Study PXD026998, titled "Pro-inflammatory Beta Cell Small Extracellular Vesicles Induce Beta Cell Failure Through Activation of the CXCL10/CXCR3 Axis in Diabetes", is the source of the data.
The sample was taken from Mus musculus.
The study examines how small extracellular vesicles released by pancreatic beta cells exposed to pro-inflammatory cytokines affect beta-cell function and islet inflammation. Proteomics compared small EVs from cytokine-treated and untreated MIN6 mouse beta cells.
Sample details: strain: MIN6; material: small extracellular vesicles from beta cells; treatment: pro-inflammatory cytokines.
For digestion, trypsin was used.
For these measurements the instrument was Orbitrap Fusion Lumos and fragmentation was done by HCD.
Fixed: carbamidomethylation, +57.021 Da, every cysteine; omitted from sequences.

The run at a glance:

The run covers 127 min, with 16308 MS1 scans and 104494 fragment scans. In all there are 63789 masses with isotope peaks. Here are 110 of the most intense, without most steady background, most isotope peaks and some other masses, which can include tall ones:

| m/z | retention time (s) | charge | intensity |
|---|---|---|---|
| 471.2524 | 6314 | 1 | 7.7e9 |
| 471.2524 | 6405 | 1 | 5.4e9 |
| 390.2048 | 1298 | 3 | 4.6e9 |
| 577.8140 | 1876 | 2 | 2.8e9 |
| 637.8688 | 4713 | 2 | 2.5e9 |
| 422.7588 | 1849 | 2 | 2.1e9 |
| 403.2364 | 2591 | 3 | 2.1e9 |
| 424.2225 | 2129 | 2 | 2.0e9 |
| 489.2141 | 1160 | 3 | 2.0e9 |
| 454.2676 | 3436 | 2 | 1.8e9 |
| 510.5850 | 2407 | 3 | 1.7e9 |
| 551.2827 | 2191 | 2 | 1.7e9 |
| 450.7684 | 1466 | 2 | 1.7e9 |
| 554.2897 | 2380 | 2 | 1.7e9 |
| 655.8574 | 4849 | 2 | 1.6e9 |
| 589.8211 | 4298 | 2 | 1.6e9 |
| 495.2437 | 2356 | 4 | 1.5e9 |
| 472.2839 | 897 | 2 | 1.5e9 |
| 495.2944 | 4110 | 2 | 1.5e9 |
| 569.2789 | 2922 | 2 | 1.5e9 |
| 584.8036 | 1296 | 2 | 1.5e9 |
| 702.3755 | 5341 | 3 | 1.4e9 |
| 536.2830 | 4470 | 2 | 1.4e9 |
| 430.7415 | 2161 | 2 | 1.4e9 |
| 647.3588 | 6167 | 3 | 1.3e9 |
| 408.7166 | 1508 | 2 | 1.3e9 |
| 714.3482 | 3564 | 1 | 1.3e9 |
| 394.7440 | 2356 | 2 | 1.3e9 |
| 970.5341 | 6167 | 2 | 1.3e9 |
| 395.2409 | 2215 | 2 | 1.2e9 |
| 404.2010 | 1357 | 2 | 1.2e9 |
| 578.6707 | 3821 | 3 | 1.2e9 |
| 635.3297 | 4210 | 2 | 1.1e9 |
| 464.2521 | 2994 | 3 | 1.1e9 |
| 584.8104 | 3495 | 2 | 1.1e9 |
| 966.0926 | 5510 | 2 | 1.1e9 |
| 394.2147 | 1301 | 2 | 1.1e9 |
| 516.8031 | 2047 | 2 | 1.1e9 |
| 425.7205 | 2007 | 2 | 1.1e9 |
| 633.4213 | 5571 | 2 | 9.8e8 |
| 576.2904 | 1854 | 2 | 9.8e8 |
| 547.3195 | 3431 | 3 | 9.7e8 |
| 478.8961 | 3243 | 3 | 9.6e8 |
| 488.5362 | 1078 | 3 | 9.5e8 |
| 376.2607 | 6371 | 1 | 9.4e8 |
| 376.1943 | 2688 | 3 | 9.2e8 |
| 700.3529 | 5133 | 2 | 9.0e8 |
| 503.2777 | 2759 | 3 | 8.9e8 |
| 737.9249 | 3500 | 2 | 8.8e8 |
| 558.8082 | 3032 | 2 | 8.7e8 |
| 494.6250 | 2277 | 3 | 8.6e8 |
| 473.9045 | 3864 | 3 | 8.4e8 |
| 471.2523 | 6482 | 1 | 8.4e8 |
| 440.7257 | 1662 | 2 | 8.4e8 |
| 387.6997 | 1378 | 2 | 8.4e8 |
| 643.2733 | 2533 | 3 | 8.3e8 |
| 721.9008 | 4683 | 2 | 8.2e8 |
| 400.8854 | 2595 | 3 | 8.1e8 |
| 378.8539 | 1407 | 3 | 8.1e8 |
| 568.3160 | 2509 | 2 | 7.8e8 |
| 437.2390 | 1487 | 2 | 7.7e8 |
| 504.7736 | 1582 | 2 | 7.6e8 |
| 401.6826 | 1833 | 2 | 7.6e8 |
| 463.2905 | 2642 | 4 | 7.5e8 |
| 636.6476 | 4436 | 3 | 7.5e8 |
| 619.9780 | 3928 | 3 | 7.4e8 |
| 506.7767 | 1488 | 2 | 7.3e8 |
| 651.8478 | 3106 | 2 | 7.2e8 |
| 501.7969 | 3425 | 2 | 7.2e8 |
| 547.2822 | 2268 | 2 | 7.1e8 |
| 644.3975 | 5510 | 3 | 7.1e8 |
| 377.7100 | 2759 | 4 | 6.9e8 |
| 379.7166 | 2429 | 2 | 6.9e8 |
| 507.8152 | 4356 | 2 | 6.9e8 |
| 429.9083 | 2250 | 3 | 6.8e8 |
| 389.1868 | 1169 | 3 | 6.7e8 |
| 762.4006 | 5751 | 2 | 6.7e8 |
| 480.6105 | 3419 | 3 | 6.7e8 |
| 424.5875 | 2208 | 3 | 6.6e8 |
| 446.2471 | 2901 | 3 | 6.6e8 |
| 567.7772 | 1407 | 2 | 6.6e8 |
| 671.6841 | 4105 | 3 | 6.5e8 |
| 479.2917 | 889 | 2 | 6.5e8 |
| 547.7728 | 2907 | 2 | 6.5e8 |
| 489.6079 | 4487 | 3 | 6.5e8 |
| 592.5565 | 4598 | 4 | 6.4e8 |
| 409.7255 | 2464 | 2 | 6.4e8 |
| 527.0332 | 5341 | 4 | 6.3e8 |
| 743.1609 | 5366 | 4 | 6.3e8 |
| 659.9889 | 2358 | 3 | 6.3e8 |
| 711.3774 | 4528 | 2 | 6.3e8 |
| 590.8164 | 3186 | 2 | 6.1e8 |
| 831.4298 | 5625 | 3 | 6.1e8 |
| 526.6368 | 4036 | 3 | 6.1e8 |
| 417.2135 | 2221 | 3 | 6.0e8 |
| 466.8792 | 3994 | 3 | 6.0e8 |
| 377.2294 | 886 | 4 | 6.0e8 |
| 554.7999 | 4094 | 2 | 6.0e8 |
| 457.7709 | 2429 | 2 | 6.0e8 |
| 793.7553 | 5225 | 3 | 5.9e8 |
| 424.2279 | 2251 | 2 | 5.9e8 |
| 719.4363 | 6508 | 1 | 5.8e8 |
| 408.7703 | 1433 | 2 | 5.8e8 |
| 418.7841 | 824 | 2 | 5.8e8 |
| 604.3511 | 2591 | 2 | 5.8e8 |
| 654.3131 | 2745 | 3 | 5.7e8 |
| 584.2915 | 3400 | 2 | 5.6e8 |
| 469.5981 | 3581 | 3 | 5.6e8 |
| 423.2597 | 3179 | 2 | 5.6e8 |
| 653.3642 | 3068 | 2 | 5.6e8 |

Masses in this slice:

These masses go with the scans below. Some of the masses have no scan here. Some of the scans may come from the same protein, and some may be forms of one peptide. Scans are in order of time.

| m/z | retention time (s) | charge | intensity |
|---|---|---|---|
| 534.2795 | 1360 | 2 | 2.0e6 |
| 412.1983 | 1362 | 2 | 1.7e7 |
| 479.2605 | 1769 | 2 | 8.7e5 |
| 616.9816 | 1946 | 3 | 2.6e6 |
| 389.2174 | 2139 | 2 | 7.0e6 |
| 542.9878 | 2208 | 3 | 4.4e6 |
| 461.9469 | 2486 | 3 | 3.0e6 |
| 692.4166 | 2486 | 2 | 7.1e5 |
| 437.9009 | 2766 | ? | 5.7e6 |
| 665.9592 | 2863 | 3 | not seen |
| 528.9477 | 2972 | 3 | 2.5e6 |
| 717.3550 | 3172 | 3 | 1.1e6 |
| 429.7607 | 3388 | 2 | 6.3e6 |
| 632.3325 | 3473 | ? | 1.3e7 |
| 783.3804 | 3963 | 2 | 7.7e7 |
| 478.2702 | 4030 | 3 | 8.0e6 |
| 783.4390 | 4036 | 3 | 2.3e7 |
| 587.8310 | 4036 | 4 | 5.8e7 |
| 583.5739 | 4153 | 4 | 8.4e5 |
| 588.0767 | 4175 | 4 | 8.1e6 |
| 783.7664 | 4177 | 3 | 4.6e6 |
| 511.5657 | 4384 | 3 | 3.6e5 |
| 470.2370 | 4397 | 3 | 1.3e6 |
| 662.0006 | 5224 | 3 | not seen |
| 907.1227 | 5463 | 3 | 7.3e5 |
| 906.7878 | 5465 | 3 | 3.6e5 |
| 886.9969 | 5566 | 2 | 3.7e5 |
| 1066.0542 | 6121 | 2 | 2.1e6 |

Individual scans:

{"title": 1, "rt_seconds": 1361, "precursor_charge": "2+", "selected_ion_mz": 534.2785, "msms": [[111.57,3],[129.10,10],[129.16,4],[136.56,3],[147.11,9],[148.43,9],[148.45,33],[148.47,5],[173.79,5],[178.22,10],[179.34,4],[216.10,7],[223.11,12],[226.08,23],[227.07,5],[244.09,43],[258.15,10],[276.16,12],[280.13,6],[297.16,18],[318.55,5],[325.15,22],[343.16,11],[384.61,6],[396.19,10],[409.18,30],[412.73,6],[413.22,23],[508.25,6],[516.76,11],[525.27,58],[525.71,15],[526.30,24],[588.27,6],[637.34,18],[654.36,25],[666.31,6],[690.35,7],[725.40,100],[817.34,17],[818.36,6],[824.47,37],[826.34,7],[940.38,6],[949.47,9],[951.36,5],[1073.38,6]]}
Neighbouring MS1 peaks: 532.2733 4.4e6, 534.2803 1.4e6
First choice: ENVAQLHEK [secure, 99%]
Peak labels: 129.10 is y1-H2O | 147.11 is y1 | 216.10 is a2 | 226.08 is b2-H2O | 227.07 is b2-NH3 | 244.09 is b2 | 258.15 is y2-H2O | 276.16 is y2 | 325.15 is b3-H2O | 343.16 is b3 | 396.19 is b4-H2O | 412.73 is y7^2+ | 413.22 is y3 | 508.25 is int. QLHE | 525.27 is prec-H2O^2+ | 526.30 is y4 | 637.34 is b6-H2O | 654.36 is y5 | 725.40 is y6 | 824.47 is y7

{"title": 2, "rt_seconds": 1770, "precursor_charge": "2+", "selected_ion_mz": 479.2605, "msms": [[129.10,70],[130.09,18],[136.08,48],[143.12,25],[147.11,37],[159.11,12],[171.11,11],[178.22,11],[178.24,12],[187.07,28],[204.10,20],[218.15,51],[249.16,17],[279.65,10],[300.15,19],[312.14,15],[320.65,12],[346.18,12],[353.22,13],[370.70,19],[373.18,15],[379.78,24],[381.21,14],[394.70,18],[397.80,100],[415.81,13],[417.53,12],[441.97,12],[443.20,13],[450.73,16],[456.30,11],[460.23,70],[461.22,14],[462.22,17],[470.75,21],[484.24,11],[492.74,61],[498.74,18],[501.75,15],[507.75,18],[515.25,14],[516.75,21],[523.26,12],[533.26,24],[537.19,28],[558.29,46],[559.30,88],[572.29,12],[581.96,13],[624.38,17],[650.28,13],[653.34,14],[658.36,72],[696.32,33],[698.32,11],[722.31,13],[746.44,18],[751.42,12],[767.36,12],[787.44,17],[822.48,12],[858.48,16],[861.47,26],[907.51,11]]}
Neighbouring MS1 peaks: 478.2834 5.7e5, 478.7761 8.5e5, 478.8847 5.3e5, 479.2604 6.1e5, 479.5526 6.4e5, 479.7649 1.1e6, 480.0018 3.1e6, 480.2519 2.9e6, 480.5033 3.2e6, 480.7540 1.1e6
First choice: EGIVVNGNR [secure, 99%]
Peak labels: 187.07 is b2 | 300.15 is b3 | 346.18 is y3 | 381.21 is b4-H2O | 443.20 is y4-NH3 | 460.23 is y4 | 470.75 is prec-NH3^2+ | 559.30 is y5 | 658.36 is y6

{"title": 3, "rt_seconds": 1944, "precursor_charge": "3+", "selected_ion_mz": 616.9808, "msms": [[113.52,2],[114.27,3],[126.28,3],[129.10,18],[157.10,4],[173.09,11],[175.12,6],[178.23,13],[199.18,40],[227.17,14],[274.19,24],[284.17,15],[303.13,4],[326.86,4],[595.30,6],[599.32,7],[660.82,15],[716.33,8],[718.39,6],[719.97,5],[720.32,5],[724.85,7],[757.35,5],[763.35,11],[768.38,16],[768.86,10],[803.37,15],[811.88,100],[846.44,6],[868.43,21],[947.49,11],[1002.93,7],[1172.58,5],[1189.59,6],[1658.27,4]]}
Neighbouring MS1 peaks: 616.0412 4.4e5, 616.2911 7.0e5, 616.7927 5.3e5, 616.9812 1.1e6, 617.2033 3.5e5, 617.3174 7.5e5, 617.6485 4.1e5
First choice: ILSSQMNQTQNSDKVR [secure, 99%]
Peak labels: 175.12 is y1 | 199.18 is a2 | 227.17 is b2 | 274.19 is y2 | 303.13 is int. SSQ | 595.30 is y10^2+ | 660.82 is y11^2+ | 716.33 is y12-NH3^2+ | 718.39 is y6 | 724.85 is y12^2+ | 757.35 is b7-NH3 | 768.38 is y13^2+ | 803.37 is y14-NH3^2+ | 811.88 is y14^2+ | 846.44 is y7 | 868.43 is y15^2+ | 947.49 is y8 | 1172.58 is y10-NH3 | 1189.59 is y10

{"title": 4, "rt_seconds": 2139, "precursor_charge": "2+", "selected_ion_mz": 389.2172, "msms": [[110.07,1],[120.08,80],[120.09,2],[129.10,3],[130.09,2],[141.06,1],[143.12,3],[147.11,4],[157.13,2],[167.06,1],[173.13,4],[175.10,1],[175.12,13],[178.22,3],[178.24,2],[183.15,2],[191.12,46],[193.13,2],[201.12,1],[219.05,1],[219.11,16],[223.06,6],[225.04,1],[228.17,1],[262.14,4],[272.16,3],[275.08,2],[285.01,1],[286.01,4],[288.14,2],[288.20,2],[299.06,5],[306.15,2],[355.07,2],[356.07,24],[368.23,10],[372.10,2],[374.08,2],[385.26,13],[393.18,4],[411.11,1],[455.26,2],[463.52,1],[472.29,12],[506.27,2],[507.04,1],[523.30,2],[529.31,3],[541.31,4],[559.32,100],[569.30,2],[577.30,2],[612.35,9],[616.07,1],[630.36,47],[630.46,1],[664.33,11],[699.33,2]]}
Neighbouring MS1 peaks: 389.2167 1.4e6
First choice: FASSPLR [secure, 99%]
Peak labels: 120.08 is immonium F | 175.12 is y1 | 191.12 is a2 | 219.11 is b2 | 288.14 is b3-H2O | 288.20 is y2 | 306.15 is b3 | 368.23 is y3-NH3 | 385.26 is y3 | 393.18 is b4 | 455.26 is y4-NH3 | 472.29 is y4 | 541.31 is y5-H2O | 559.32 is y5 | 612.35 is y6-H2O | 630.36 is y6

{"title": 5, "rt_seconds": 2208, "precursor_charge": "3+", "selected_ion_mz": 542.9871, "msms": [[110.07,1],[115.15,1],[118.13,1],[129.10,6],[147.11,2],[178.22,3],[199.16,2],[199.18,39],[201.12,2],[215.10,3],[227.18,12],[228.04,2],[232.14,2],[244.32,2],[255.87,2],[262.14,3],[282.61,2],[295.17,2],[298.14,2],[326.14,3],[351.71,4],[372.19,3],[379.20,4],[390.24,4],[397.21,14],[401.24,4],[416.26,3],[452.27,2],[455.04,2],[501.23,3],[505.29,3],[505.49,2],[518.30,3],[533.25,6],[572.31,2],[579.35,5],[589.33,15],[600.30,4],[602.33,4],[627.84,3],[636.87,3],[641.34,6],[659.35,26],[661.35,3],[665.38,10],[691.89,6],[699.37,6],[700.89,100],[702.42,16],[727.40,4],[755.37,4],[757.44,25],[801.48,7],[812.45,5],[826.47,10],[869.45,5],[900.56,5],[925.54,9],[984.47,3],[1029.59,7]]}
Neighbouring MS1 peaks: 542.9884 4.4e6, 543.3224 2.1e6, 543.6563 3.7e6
First choice: IIAGDKEVVIAQKDK [secure, 99%]
Peak labels: 129.10 is y1-H2O | 147.11 is y1 | 199.18 is a2 | 227.18 is b2 | 262.14 is y2 | 295.17 is y5^2+ | 351.71 is y6^2+ | 372.19 is int. QKD | 390.24 is y3 | 401.24 is y7^2+ | 505.29 is y14^3+ | 518.30 is y4 | 572.31 is y5-NH3 | 579.35 is y10^2+ | 589.33 is y5 | 636.87 is y11^2+ | 665.38 is y12^2+ | 691.89 is y13-H2O^2+ | 700.89 is y13^2+ | 702.42 is y6 | 727.40 is b7 | 757.44 is y14^2+ | 801.48 is y7 | 826.47 is b8 | 900.56 is y8 | 925.54 is b9 | 1029.59 is y9

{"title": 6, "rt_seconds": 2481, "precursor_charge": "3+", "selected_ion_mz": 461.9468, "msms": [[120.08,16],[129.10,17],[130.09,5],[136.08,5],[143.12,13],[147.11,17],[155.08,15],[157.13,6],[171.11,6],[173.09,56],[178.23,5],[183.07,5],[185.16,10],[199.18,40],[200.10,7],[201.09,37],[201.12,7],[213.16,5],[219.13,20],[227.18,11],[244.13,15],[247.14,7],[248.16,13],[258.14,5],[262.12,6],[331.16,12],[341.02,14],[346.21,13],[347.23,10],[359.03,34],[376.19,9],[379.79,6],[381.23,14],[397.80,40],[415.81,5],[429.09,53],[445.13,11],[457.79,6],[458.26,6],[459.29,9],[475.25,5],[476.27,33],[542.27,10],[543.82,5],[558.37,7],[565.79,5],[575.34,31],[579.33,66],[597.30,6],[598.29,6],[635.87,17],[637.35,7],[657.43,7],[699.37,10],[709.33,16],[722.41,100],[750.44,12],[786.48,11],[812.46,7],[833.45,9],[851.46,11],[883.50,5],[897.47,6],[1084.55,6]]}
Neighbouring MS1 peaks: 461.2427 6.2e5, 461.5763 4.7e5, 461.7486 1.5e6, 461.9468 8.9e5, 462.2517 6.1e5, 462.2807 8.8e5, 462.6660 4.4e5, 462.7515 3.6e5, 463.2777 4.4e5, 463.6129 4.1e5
Against scan 5, this peptide measures about 243.12 Da lighter. Recurring here: that scan's b2 and y1. Shifted by that mass: scan 5's y5 to 346.21 (y3 here), y6 to 459.29 (y4 here), y7 to 558.37 (y5 here), y8 to 657.43 (y6 here), y9 to 786.48 (y7 here).
First choice: IIAGDKEVVIAQK [secure, 99%]
Peak labels: 129.10 is y1-H2O | 130.09 is y1-NH3 | 147.11 is y1 | 199.18 is a2 | 227.18 is b2 | 258.14 is y2-NH3 | 346.21 is y3 | 457.79 is y8^2+ | 459.29 is y4 | 543.82 is y10^2+ | 558.37 is y5 | 579.33 is y11^2+ | 635.87 is y12^2+ | 657.43 is y6 | 786.48 is y7

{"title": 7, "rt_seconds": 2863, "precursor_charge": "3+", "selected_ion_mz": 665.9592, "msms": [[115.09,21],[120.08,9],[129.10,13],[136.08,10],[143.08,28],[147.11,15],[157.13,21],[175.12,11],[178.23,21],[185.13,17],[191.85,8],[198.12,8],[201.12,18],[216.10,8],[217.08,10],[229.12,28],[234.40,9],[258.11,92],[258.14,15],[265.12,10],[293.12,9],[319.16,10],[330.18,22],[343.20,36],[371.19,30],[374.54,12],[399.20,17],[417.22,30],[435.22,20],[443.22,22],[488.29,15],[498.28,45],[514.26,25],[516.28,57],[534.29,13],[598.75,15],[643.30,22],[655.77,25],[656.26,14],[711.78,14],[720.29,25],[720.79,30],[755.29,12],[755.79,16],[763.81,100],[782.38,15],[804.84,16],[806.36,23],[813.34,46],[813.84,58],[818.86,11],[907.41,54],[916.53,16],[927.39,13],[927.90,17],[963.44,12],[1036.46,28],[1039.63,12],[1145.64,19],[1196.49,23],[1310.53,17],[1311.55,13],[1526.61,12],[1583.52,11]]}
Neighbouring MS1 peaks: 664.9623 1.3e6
First choice: AADLVSENCETYEAHMR [secure, 99%]
Peak labels: 115.09 is a2 | 136.08 is immonium Y | 143.08 is b2 | 175.12 is y1 | 201.12 is int. DL-CO | 217.08 is int. SE | 229.12 is int. DL | 258.11 is b3 | 265.12 is int. TY | 343.20 is a4 | 371.19 is b4 | 443.22 is y3 | 514.26 is y4 | 598.75 is y9^2+ | 643.30 is y5 | 655.77 is y10^2+ | 711.78 is y11-NH3^2+ | 720.29 is y11^2+ | 720.79 is y11^2+ 13C | 755.29 is y12-NH3^2+ | 755.79 is y12-NH3^2+ 13C | 763.81 is y12^2+ | 782.38 is b8-H2O | 804.84 is y13-NH3^2+ | 806.36 is y6 | 813.34 is y13^2+ | 813.84 is y13^2+ 13C | 907.41 is y7 | 927.39 is y15^2+ | 927.90 is y15^2+ 13C | 1036.46 is y8 | 1196.49 is y9 | 1310.53 is y10 | 1526.61 is y12

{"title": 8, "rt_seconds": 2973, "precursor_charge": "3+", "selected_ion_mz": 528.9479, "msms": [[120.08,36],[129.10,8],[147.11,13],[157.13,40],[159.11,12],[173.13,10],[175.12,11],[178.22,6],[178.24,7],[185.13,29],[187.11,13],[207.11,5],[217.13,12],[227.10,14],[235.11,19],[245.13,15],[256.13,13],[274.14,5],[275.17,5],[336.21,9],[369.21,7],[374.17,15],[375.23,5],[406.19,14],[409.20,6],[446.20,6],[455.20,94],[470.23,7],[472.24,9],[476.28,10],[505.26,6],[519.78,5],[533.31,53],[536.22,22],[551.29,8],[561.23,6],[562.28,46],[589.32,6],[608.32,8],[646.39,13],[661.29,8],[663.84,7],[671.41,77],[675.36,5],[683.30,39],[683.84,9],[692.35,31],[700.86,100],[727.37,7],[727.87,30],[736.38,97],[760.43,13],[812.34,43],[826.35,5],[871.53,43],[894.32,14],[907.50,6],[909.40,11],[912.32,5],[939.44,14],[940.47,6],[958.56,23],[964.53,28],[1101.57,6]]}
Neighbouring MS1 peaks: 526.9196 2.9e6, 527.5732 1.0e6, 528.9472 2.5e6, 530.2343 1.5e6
First choice: LAGQNHGFNLGTTVR [secure, 99%]
Peak labels: 120.08 is immonium F | 157.13 is a2 | 175.12 is y1 | 185.13 is b2 | 375.23 is y3 | 470.23 is b9^2+ | 476.28 is y4 | 533.31 is y5 | 551.29 is y10^2+ | 608.32 is y11^2+ | 646.39 is y6 | 663.84 is y12-NH3^2+ | 692.35 is y13-NH3^2+ | 700.86 is y13^2+ | 727.37 is y14-H2O^2+ | 727.87 is y14-NH3^2+ | 736.38 is y14^2+ | 760.43 is y7 | 907.50 is y8 | 939.44 is b9 | 964.53 is y9 | 1101.57 is y10
Further peaks fit a co-eluting peptide: MPYECGSSLGVCAR (3+), giving 406.19 is y3 | 505.26 is y4 | 562.28 is y5 | 675.36 is y6 | 912.32 is b8

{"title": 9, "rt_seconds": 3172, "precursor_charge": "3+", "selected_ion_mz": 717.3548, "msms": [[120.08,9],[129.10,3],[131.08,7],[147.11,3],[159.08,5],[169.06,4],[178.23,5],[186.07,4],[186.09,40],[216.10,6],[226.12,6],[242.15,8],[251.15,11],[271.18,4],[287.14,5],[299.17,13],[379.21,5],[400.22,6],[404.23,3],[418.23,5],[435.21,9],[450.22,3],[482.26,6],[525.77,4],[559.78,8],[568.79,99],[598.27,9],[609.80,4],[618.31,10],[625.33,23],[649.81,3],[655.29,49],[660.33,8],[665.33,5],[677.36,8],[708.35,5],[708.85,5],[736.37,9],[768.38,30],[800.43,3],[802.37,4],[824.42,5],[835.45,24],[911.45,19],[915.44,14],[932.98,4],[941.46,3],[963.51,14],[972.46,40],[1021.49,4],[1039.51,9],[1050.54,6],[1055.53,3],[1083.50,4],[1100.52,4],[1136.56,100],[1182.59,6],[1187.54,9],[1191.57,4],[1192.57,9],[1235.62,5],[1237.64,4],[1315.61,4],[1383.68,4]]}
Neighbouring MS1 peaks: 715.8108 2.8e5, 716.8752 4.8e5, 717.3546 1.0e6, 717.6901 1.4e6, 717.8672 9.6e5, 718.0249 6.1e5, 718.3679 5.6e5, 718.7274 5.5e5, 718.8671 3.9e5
First choice: SAQLQHAVQSQGFIGYCQK [secure, 99%]
Peak labels: 120.08 is immonium F | 129.10 is y1-H2O | 131.08 is a2 | 147.11 is y1 | 159.08 is b2 | 186.09 is int. QG | 216.10 is int. QS | 242.15 is int. QL | 287.14 is b3 | 299.17 is int. AVQ | 379.21 is int. LQH | 400.22 is b4 | 418.23 is b8^2+ | 435.21 is y3 | 482.26 is b9^2+ | 525.77 is b10^2+ | 598.27 is y4 | 609.80 is b12-NH3^2+ | 618.31 is b12^2+ | 649.81 is y11-NH3^2+ | 655.29 is y5 | 665.33 is b6 | 736.37 is b7 | 768.38 is y6 | 835.45 is b8 | 915.44 is y7 | 963.51 is b9 | 972.46 is y8 | 1050.54 is b10 | 1083.50 is y9-NH3 | 1100.52 is y9 | 1187.54 is y10 | 1235.62 is b12 | 1315.61 is y11

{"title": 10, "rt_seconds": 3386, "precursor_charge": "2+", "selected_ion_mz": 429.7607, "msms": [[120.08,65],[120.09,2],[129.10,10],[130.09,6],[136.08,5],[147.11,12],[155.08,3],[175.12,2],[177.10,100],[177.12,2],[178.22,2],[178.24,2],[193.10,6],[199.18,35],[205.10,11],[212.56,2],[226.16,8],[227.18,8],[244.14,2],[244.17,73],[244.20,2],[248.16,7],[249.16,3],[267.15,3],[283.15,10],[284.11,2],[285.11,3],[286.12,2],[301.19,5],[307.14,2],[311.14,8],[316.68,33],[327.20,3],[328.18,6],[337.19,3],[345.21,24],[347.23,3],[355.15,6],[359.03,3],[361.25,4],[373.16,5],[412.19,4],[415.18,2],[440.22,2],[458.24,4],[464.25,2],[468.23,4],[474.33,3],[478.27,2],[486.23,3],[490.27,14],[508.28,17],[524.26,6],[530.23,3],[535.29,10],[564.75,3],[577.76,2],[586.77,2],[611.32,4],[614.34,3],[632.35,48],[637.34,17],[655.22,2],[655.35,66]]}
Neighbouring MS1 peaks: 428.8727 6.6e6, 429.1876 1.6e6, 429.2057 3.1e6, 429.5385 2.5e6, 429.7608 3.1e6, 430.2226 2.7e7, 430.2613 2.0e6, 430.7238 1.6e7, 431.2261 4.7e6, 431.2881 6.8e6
First choice: LIPGMSIK [secure, 98%]
Peak labels: 129.10 is y1-H2O | 130.09 is y1-NH3 | 147.11 is y1 | 199.18 is a2 | 227.18 is b2 | 286.12 is int. PGM | 316.68 is y6^2+ | 347.23 is y3 | 373.16 is int. PGMS | 478.27 is y4 | 535.29 is y5 | 614.34 is y6-H2O | 632.35 is y6

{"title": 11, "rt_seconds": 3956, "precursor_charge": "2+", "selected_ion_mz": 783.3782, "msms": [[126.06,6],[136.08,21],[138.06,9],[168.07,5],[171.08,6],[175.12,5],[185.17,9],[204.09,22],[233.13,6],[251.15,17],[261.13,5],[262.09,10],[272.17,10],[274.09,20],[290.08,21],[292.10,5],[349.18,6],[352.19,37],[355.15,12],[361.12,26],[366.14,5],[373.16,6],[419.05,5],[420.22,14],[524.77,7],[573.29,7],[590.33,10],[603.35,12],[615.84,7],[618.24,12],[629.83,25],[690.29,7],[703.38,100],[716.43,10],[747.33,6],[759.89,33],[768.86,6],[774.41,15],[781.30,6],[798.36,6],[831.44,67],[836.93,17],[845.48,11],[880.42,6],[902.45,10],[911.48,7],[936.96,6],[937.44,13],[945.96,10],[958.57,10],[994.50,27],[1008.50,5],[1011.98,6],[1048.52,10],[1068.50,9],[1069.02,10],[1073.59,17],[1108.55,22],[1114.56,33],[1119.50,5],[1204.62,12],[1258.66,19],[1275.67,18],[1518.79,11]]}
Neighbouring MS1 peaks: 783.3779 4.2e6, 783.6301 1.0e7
First choice: CEAMDLEISQLQK via the M+1 peak [secure, 99%]
Peak labels: 262.09 is a2 | 290.08 is b2 | 361.12 is b3 | 603.35 is y5 | 629.83 is y11-NH3^2+ | 716.43 is y6 | 845.48 is y7 | 958.57 is y8 | 1073.59 is y9 | 1204.62 is y10 | 1275.67 is y11

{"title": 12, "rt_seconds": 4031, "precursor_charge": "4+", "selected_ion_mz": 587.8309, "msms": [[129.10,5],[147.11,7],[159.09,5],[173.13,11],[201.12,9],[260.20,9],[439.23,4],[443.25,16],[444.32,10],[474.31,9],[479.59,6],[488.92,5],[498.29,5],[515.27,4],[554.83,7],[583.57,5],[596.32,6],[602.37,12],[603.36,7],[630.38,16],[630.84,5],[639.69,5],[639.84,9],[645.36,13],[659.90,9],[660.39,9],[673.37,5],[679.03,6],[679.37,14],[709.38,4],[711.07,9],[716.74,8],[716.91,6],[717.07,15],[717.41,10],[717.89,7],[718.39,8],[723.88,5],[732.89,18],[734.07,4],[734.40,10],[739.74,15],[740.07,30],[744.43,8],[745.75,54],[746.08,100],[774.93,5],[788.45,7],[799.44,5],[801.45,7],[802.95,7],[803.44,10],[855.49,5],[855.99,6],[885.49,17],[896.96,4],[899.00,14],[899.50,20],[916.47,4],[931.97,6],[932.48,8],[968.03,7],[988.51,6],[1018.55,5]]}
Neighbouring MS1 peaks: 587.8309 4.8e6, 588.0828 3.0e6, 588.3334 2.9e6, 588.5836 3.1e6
First choice: ISLTHSLTRVPINDGNGEAILK [secure, 99%]
Peak labels: 129.10 is y1-H2O | 147.11 is y1 | 173.13 is a2 | 201.12 is b2 | 260.20 is y2 | 439.23 is int. SLTH | 444.32 is y4 | 554.83 is b10^2+ | 583.57 is prec-NH3^4+ | 603.36 is b11^2+ | 630.38 is y6 | 645.36 is y18^3+ | 659.90 is b12^2+ | 679.03 is y19^3+ | 679.37 is y19^3+ 13C | 716.74 is y20^3+ | 716.91 is b13^2+ | 717.07 is y20^3+ 13C | 717.41 is b13^2+ 13C | 744.43 is y7 | 745.75 is y21^3+ | 746.08 is y21^3+ 13C | 801.45 is y8 | 802.95 is b15^2+ | 803.44 is b15^2+ 13C | 855.49 is y16^2+ | 855.99 is y16^2+ 13C | 899.00 is y17^2+ | 899.50 is y17^2+ 13C | 916.47 is y9 | 988.51 is b19^2+

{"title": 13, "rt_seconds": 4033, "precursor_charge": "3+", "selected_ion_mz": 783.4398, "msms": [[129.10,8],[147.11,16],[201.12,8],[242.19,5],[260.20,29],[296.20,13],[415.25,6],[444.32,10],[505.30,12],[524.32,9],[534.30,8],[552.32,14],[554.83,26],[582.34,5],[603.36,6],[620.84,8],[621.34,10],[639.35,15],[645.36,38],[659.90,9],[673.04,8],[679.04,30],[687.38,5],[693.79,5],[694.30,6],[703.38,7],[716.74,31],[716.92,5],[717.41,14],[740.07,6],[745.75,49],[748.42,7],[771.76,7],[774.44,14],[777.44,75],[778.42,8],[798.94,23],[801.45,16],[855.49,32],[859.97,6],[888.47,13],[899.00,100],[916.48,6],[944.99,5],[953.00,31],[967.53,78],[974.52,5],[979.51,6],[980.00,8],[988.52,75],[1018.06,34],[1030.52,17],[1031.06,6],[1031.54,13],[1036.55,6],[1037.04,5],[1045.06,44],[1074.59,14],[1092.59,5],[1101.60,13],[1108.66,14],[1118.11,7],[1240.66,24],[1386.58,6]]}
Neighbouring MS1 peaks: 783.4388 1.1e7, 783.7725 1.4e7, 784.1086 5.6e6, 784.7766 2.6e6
Same neutral mass as scan 12, at another charge and at about the same time. Shared peaks include that scan's y4, y8, y9, y16^2+, y17^2+, y19^3+, y20^3+ and y21^3+.
First choice: ISLTHSLTRVPINDGNGEAILK [secure, 99%]
Peak labels: 129.10 is y1-H2O | 147.11 is y1 | 201.12 is b2 | 242.19 is y2-H2O | 260.20 is y2 | 296.20 is b3-H2O | 415.25 is b4 | 444.32 is y4 | 505.30 is b9^2+ | 524.32 is a5 | 534.30 is b5-H2O | 552.32 is b5 | 554.83 is b10^2+ | 603.36 is b11^2+ | 620.84 is y12^2+ | 621.34 is b6-H2O | 639.35 is b6 | 659.90 is b12^2+ | 679.04 is y19^3+ | 716.74 is y20^3+ | 716.92 is b13^2+ | 745.75 is y21^3+ | 748.42 is y14^2+ | 774.44 is b14^2+ | 777.44 is prec-H2O^3+ | 798.94 is y15^2+ | 801.45 is y8 | 855.49 is y16^2+ | 859.97 is b16^2+ | 888.47 is b17^2+ | 899.00 is y17^2+ | 916.48 is y9 | 953.00 is b18^2+ | 967.53 is y18^2+ | 979.51 is b19-H2O^2+ | 980.00 is b19-NH3^2+ | 988.52 is b19^2+ | 1018.06 is y19^2+ | 1030.52 is y10 | 1036.55 is b20-NH3^2+ | 1045.06 is b20^2+ | 1074.59 is y20^2+ | 1092.59 is b21-H2O^2+ | 1101.60 is b21^2+ | 1108.66 is b10 | 1118.11 is y21^2+ | 1240.66 is y12

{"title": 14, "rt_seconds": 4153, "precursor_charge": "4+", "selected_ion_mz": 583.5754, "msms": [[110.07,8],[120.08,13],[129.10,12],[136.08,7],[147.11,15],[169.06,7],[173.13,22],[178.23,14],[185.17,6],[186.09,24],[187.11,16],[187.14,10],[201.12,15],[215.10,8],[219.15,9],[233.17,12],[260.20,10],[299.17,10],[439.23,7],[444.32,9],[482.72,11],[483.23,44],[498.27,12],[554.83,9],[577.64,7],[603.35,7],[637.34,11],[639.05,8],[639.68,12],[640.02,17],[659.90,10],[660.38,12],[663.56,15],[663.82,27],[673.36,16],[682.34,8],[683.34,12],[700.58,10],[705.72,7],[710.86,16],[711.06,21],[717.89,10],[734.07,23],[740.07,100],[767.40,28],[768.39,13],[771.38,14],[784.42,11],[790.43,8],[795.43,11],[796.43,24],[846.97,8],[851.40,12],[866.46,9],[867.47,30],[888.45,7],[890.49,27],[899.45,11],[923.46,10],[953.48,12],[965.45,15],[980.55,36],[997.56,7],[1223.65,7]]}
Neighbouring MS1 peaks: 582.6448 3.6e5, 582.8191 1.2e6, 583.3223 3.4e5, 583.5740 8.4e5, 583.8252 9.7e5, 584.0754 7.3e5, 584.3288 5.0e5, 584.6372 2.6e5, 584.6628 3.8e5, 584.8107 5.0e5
Relative to scan 12, this peptide measures about 17.02 Da lighter. Shared peaks include that scan's b2, b10^2+, b11^2+, b12^2+, y1, y2 and y4. Shifted by that mass, divided by the ion's charge: that scan's y8 to 784.42, y9 to 899.45, y16^2+ to 846.97, y17^2+ to 890.49, y18^3+ to 639.68.
First choice: ISLTHSLTRVPINDGN(-17.03)GEAILK [favoured, 65%]
Peak labels: 110.07 is immonium H | 129.10 is y1-H2O | 147.11 is y1 | 173.13 is a2 | 187.14 is y3^2+ | 201.12 is b2 | 260.20 is y2 | 439.23 is int. SLTH | 444.32 is y4 | 554.83 is b10^2+ | 603.35 is b11^2+ | 639.68 is y18^3+ | 640.02 is y18^3+ 13C | 659.90 is b12^2+ | 673.36 is y19^3+ | 711.06 is y20^3+ | 740.07 is y21^3+ | 784.42 is y8 | 790.43 is y15^2+ | 846.97 is y16^2+ | 890.49 is y17^2+ | 899.45 is y9

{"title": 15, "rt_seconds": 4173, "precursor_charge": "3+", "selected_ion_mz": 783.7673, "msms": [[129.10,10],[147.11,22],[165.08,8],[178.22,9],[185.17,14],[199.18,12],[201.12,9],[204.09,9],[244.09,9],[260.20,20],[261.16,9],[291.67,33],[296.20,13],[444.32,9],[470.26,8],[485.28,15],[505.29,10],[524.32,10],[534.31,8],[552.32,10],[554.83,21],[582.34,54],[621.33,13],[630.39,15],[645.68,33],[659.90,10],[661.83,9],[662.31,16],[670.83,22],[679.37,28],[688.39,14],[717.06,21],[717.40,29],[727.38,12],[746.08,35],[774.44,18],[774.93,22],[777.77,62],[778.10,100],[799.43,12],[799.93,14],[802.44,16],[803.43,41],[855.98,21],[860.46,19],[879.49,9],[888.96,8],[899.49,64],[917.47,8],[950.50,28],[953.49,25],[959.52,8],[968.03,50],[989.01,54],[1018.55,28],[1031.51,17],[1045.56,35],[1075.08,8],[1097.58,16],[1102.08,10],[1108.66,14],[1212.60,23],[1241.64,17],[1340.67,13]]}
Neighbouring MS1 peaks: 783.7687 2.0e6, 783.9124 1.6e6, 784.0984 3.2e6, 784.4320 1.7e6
Against scan 13, this peptide measures about 0.98 Da heavier. Shared peaks include that scan's b9^2+, b10, b10^2+, b12^2+, b14^2+, y1, y2 and y4. Moved by the same mass, divided by the ion's charge: that scan's b16^2+ to 860.46, b18^2+ to 953.49, b19^2+ to 989.01, b20^2+ to 1045.56, b21^2+ to 1102.08.
First choice: ISLTHSLTRVPINDGN(+0.98)GEAILK [secure, 98%]
Peak labels: 129.10 is y1-H2O | 147.11 is y1 | 201.12 is b2 | 260.20 is y2 | 296.20 is b3-H2O | 444.32 is y4 | 505.29 is b9^2+ | 524.32 is a5 | 534.31 is b5-H2O | 552.32 is b5 | 554.83 is b10^2+ | 621.33 is y12^2+ | 630.39 is y6 | 659.90 is b12^2+ | 679.37 is y19^3+ | 746.08 is y21^3+ | 774.44 is b14^2+ | 777.77 is prec-H2O^3+ | 778.10 is prec-NH3^3+ | 799.43 is y15^2+ | 799.93 is y15^2+ 13C | 802.44 is y8 | 855.98 is y16^2+ | 860.46 is b16^2+ | 899.49 is y17^2+ | 917.47 is y9 | 953.49 is b18^2+ | 959.52 is y18-NH3^2+ | 968.03 is y18^2+ | 989.01 is b19^2+ | 1018.55 is y19^2+ | 1031.51 is y10 | 1045.56 is b20^2+ | 1075.08 is y20^2+ | 1102.08 is b21^2+ | 1108.66 is b10 | 1241.64 is y12

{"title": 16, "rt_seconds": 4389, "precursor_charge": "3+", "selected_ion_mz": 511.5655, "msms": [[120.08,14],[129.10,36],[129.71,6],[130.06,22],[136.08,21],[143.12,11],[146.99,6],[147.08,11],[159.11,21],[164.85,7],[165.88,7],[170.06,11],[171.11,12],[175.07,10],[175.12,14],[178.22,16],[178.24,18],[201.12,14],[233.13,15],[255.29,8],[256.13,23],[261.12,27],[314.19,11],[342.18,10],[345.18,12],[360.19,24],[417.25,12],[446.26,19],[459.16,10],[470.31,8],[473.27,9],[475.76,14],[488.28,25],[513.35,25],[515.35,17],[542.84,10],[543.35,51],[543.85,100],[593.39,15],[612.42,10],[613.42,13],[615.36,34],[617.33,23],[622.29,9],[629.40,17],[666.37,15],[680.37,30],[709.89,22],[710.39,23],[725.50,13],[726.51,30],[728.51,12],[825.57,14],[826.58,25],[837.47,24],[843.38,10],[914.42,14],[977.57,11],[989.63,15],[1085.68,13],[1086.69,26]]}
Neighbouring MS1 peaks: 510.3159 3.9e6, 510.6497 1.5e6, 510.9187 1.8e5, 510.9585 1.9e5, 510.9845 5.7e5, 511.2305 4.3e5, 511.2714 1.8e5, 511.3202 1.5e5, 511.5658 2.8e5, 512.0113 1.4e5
First choice: unknown

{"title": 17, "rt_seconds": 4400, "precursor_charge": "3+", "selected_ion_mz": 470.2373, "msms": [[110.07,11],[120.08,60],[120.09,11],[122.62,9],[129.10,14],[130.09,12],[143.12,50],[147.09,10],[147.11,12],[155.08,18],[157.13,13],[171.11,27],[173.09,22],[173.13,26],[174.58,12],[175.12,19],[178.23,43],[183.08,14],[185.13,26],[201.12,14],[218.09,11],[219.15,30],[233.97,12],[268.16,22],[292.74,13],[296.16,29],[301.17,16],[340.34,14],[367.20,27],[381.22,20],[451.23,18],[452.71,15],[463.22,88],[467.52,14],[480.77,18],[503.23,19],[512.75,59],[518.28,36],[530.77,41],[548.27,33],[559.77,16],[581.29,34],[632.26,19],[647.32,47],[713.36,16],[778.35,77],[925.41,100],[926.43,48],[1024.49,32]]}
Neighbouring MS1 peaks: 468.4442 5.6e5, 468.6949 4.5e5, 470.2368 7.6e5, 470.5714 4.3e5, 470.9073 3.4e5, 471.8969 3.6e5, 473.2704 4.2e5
First choice: EAIAVFMEHSFK [secure, 99%]
Peak labels: 110.07 is immonium H | 120.08 is immonium F | 129.10 is y1-H2O | 130.09 is y1-NH3 | 143.12 is int. AV-CO | 147.11 is y1 | 157.13 is int. AI-CO | 171.11 is int. AV | 173.09 is a2 | 183.08 is b2-H2O | 185.13 is int. AI | 296.16 is b3-H2O | 367.20 is b4-H2O | 381.22 is y3 | 463.22 is y7^2+ | 512.75 is y8^2+ | 518.28 is y4 | 548.27 is y9^2+ | 647.32 is y5 | 778.35 is y6 | 925.41 is y7 | 1024.49 is y8

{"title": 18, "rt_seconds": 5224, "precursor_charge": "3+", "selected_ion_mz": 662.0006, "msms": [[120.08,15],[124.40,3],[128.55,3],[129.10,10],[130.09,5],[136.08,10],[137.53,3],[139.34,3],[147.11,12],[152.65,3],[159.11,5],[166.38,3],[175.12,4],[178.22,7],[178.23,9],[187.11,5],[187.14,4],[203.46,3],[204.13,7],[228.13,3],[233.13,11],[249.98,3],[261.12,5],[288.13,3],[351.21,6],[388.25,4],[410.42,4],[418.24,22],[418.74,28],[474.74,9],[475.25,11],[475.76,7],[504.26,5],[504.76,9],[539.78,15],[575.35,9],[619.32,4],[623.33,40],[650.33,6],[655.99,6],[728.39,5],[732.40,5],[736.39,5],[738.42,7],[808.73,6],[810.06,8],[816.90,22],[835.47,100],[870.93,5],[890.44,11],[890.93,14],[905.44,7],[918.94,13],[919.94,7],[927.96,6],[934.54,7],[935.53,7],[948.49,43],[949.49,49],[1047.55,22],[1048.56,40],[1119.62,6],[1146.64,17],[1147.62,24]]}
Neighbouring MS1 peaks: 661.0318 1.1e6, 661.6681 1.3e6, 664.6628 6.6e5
First choice: DIRDYLEERLEAEFGK via the M+1 peak [favoured, 65%]
Peak labels: 120.08 is immonium F | 129.10 is y1-H2O | 130.09 is y1-NH3 | 136.08 is immonium Y | 147.11 is y1 | 187.11 is y2-NH3 | 204.13 is y2 | 351.21 is y3 | 539.78 is y9^2+ | 623.33 is y15^3+ | 655.99 is prec-NH3^3+ | 816.90 is b13^2+ | 890.44 is b14^2+ | 905.44 is b7 | 918.94 is b15^2+

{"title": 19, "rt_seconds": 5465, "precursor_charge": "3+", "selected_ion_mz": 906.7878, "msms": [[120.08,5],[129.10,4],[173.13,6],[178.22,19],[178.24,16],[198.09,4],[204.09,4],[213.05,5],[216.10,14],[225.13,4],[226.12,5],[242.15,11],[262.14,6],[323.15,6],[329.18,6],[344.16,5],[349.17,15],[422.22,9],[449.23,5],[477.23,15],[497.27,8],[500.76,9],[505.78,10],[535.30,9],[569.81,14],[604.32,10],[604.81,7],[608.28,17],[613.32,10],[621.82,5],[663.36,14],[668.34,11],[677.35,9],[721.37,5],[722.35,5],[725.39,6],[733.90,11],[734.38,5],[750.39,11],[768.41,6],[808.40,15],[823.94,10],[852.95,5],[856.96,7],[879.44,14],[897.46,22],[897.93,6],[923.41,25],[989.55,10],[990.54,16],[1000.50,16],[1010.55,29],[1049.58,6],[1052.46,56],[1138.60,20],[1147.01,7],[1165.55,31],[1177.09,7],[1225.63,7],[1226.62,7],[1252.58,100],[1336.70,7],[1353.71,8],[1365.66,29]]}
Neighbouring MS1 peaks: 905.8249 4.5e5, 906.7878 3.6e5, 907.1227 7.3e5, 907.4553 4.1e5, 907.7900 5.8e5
First choice: ANHVLQSFLQSQISIEDSIMQSDK [secure, 99%]
Peak labels: 120.08 is immonium F | 129.10 is y1-H2O | 198.09 is int. QS-H2O | 216.10 is int. QS | 242.15 is int. LQ | 262.14 is y2 | 323.15 is b3 | 329.18 is int. LQS | 344.16 is int. QSQ | 349.17 is y3 | 422.22 is b4 | 449.23 is b8^2+ | 477.23 is y4 | 505.78 is b9^2+ | 535.30 is b5 | 569.81 is b10^2+ | 604.32 is b11-H2O^2+ | 604.81 is b11-NH3^2+ | 608.28 is y5 | 613.32 is b11^2+ | 663.36 is b6 | 668.34 is b12-H2O^2+ | 677.35 is b12^2+ | 721.37 is y6 | 725.39 is b13-NH3^2+ | 733.90 is b13^2+ | 750.39 is b7 | 768.41 is b14-H2O^2+ | 808.40 is y7 | 879.44 is b8-H2O | 897.46 is b8 | 923.41 is y8 | 1010.55 is b9 | 1052.46 is y9 | 1138.60 is b10 | 1165.55 is y10 | 1177.09 is b21-NH3^2+ | 1225.63 is b11 | 1252.58 is y11 | 1353.71 is b12 | 1365.66 is y12

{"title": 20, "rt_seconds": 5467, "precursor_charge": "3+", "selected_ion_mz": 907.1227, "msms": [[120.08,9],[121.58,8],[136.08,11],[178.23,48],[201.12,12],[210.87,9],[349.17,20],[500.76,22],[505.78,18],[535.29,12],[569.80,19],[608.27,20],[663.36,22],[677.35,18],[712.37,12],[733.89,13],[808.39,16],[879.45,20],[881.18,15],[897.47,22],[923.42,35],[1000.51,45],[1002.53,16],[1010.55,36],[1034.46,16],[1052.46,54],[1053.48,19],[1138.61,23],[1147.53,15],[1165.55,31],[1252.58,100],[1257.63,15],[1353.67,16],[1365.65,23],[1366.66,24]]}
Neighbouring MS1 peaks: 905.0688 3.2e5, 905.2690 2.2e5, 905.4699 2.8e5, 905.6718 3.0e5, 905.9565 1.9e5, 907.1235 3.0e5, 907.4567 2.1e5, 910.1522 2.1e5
First choice: ANHVLQSFLQSQISIEDSIMQSDK via the M+1 peak [secure, 99%]
Peak labels: 120.08 is immonium F | 201.12 is int. IS | 349.17 is y3 | 505.78 is b9^2+ | 535.29 is b5 | 569.80 is b10^2+ | 608.27 is y5 | 663.36 is b6 | 677.35 is b12^2+ | 733.89 is b13^2+ | 808.39 is y7 | 879.45 is b8-H2O | 897.47 is b8 | 923.42 is y8 | 1010.55 is b9 | 1034.46 is y9-H2O | 1052.46 is y9 | 1138.61 is b10 | 1147.53 is y10-H2O | 1165.55 is y10 | 1252.58 is y11 | 1353.67 is b12 | 1365.65 is y12 | 1366.66 is y12 13C

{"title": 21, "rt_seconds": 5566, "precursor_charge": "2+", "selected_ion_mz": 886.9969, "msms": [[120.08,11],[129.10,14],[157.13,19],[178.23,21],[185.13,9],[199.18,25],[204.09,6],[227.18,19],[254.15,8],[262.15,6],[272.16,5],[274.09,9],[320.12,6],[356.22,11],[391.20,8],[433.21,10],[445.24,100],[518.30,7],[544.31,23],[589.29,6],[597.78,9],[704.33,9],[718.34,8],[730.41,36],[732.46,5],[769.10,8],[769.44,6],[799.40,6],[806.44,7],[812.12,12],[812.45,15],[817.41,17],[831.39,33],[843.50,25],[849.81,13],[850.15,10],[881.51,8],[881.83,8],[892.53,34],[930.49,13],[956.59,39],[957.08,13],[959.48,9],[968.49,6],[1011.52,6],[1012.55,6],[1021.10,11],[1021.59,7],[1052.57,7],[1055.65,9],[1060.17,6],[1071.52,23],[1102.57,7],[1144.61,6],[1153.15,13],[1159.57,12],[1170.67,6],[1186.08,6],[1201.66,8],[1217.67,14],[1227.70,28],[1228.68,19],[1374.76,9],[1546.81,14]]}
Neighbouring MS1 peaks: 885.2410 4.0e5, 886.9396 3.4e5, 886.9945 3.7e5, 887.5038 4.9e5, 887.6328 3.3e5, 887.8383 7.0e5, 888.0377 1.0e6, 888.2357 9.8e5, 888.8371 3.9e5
First choice: ILDGFGDVLISVVPGSGK [secure, 99%]
Peak labels: 120.08 is immonium F | 129.10 is y1-H2O | 199.18 is a2 | 227.18 is b2 | 254.15 is int. VPG | 320.12 is int. DGF | 433.21 is int. LDGF | 445.24 is y5 | 544.31 is y6 | 718.34 is b7 | 730.41 is y8 | 799.40 is b8-H2O | 817.41 is b8 | 843.50 is y9 | 930.49 is b9 | 956.59 is y10 | 1055.65 is y11 | 1170.67 is y12 | 1227.70 is y13 | 1374.76 is y14 | 1546.81 is y16

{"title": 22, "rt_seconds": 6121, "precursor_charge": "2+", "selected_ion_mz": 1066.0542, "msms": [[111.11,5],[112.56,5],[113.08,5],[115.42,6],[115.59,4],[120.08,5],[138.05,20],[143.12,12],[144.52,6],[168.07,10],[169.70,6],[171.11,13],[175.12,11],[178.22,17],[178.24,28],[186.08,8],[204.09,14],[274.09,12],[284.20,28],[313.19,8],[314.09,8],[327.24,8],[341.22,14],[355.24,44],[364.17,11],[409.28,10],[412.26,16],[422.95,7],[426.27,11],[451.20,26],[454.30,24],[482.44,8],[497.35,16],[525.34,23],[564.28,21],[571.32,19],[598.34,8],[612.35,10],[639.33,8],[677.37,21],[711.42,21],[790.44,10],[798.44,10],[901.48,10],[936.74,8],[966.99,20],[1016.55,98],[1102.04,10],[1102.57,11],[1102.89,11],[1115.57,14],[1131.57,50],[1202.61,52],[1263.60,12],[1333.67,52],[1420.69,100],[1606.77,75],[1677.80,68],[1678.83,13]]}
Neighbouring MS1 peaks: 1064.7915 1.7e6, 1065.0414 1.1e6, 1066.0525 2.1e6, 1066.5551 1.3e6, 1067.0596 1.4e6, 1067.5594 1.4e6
First choice: GILAVAWSMADPELLLSCGK [secure, 99%]
Peak labels: 143.12 is a2 | 171.11 is b2 | 284.20 is b3 | 327.24 is a4 | 355.24 is b4 | 364.17 is y3 | 451.20 is y4 | 454.30 is b5 | 497.35 is a6 | 525.34 is b6 | 564.28 is y5 | 677.37 is y6 | 711.42 is b7 | 790.44 is y7 | 798.44 is b8 | 901.48 is y8-H2O | 1016.55 is y9 | 1115.57 is b11 | 1131.57 is y10 | 1202.61 is y11 | 1333.67 is y12 | 1420.69 is y13 | 1606.77 is y14 | 1677.80 is y15

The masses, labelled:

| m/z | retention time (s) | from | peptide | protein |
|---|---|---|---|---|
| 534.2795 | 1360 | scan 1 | ENVAQLHEK | Gbp7 |
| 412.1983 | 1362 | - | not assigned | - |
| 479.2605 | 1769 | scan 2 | EGIVVNGNR | Gbp7 |
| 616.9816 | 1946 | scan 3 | ILSSQMNQTQNSDKVR | Gbp7 |
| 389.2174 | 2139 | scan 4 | FASSPLR | Sec31a |
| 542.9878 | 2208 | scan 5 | IIAGDKEVVIAQKDK | Sec31a |
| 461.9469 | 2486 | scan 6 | IIAGDKEVVIAQK | Sec31a |
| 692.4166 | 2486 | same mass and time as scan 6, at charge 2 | IIAGDKEVVIAQK | Sec31a |
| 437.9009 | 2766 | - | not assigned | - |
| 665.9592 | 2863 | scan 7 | AADLVSENCETYEAHMR | Scly |
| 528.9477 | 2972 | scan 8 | LAGQNHGFNLGTTVR | Gbp7 |
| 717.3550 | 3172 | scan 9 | SAQLQHAVQSQGFIGYCQK | Sec31a |
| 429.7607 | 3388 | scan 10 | LIPGMSIK | Gbp7 |
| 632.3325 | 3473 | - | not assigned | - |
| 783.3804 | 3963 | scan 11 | CEAMDLEISQLQK via the M+1 peak | Gbp7 |
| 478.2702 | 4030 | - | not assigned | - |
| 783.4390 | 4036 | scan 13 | ISLTHSLTRVPINDGNGEAILK | - |
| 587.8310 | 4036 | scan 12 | ISLTHSLTRVPINDGNGEAILK | - |
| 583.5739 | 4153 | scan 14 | ISLTHSLTRVPINDGN(-17.03)GEAILK (uncertain) | - |
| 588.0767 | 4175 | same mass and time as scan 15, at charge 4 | ISLTHSLTRVPINDGN(+0.98)GEAILK | - |
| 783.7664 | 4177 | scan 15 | ISLTHSLTRVPINDGN(+0.98)GEAILK | - |
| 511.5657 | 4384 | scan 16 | not assigned | - |
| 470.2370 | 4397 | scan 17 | EAIAVFMEHSFK | Gbp7 (or a close relative) |
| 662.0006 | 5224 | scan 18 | DIRDYLEERLEAEFGK via the M+1 peak (uncertain) | Scly, if the peptide is right |
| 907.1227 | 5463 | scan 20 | ANHVLQSFLQSQISIEDSIMQSDK via the M+1 peak | Gbp7 |
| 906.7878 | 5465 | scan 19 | ANHVLQSFLQSQISIEDSIMQSDK | Gbp7 |
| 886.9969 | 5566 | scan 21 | ILDGFGDVLISVVPGSGK | Gbp7 |
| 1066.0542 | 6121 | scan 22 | GILAVAWSMADPELLLSCGK | Sec31a |

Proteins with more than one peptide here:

- Scans 1, 2, 3, 8, 10, 11, 17, 19, 20 and 21: 9 peptides of Guanylate-binding protein 7 (Gbp7, Q91Z40). These scans cover residues 58-72, 206-213, 283-291, 362-373, 456-479, 525-533, 568-580, 596-613 and 621-636 of its 638 residues. 1 of the peptides could also come from a close relative.
- Scans 4, 5, 6, 9 and 22: 5 peptides of Protein transport protein Sec31A (Sec31a, Q3UPL0). These scans cover residues 106-120, 248-254, 262-281 and 441-459 of its 1230 residues.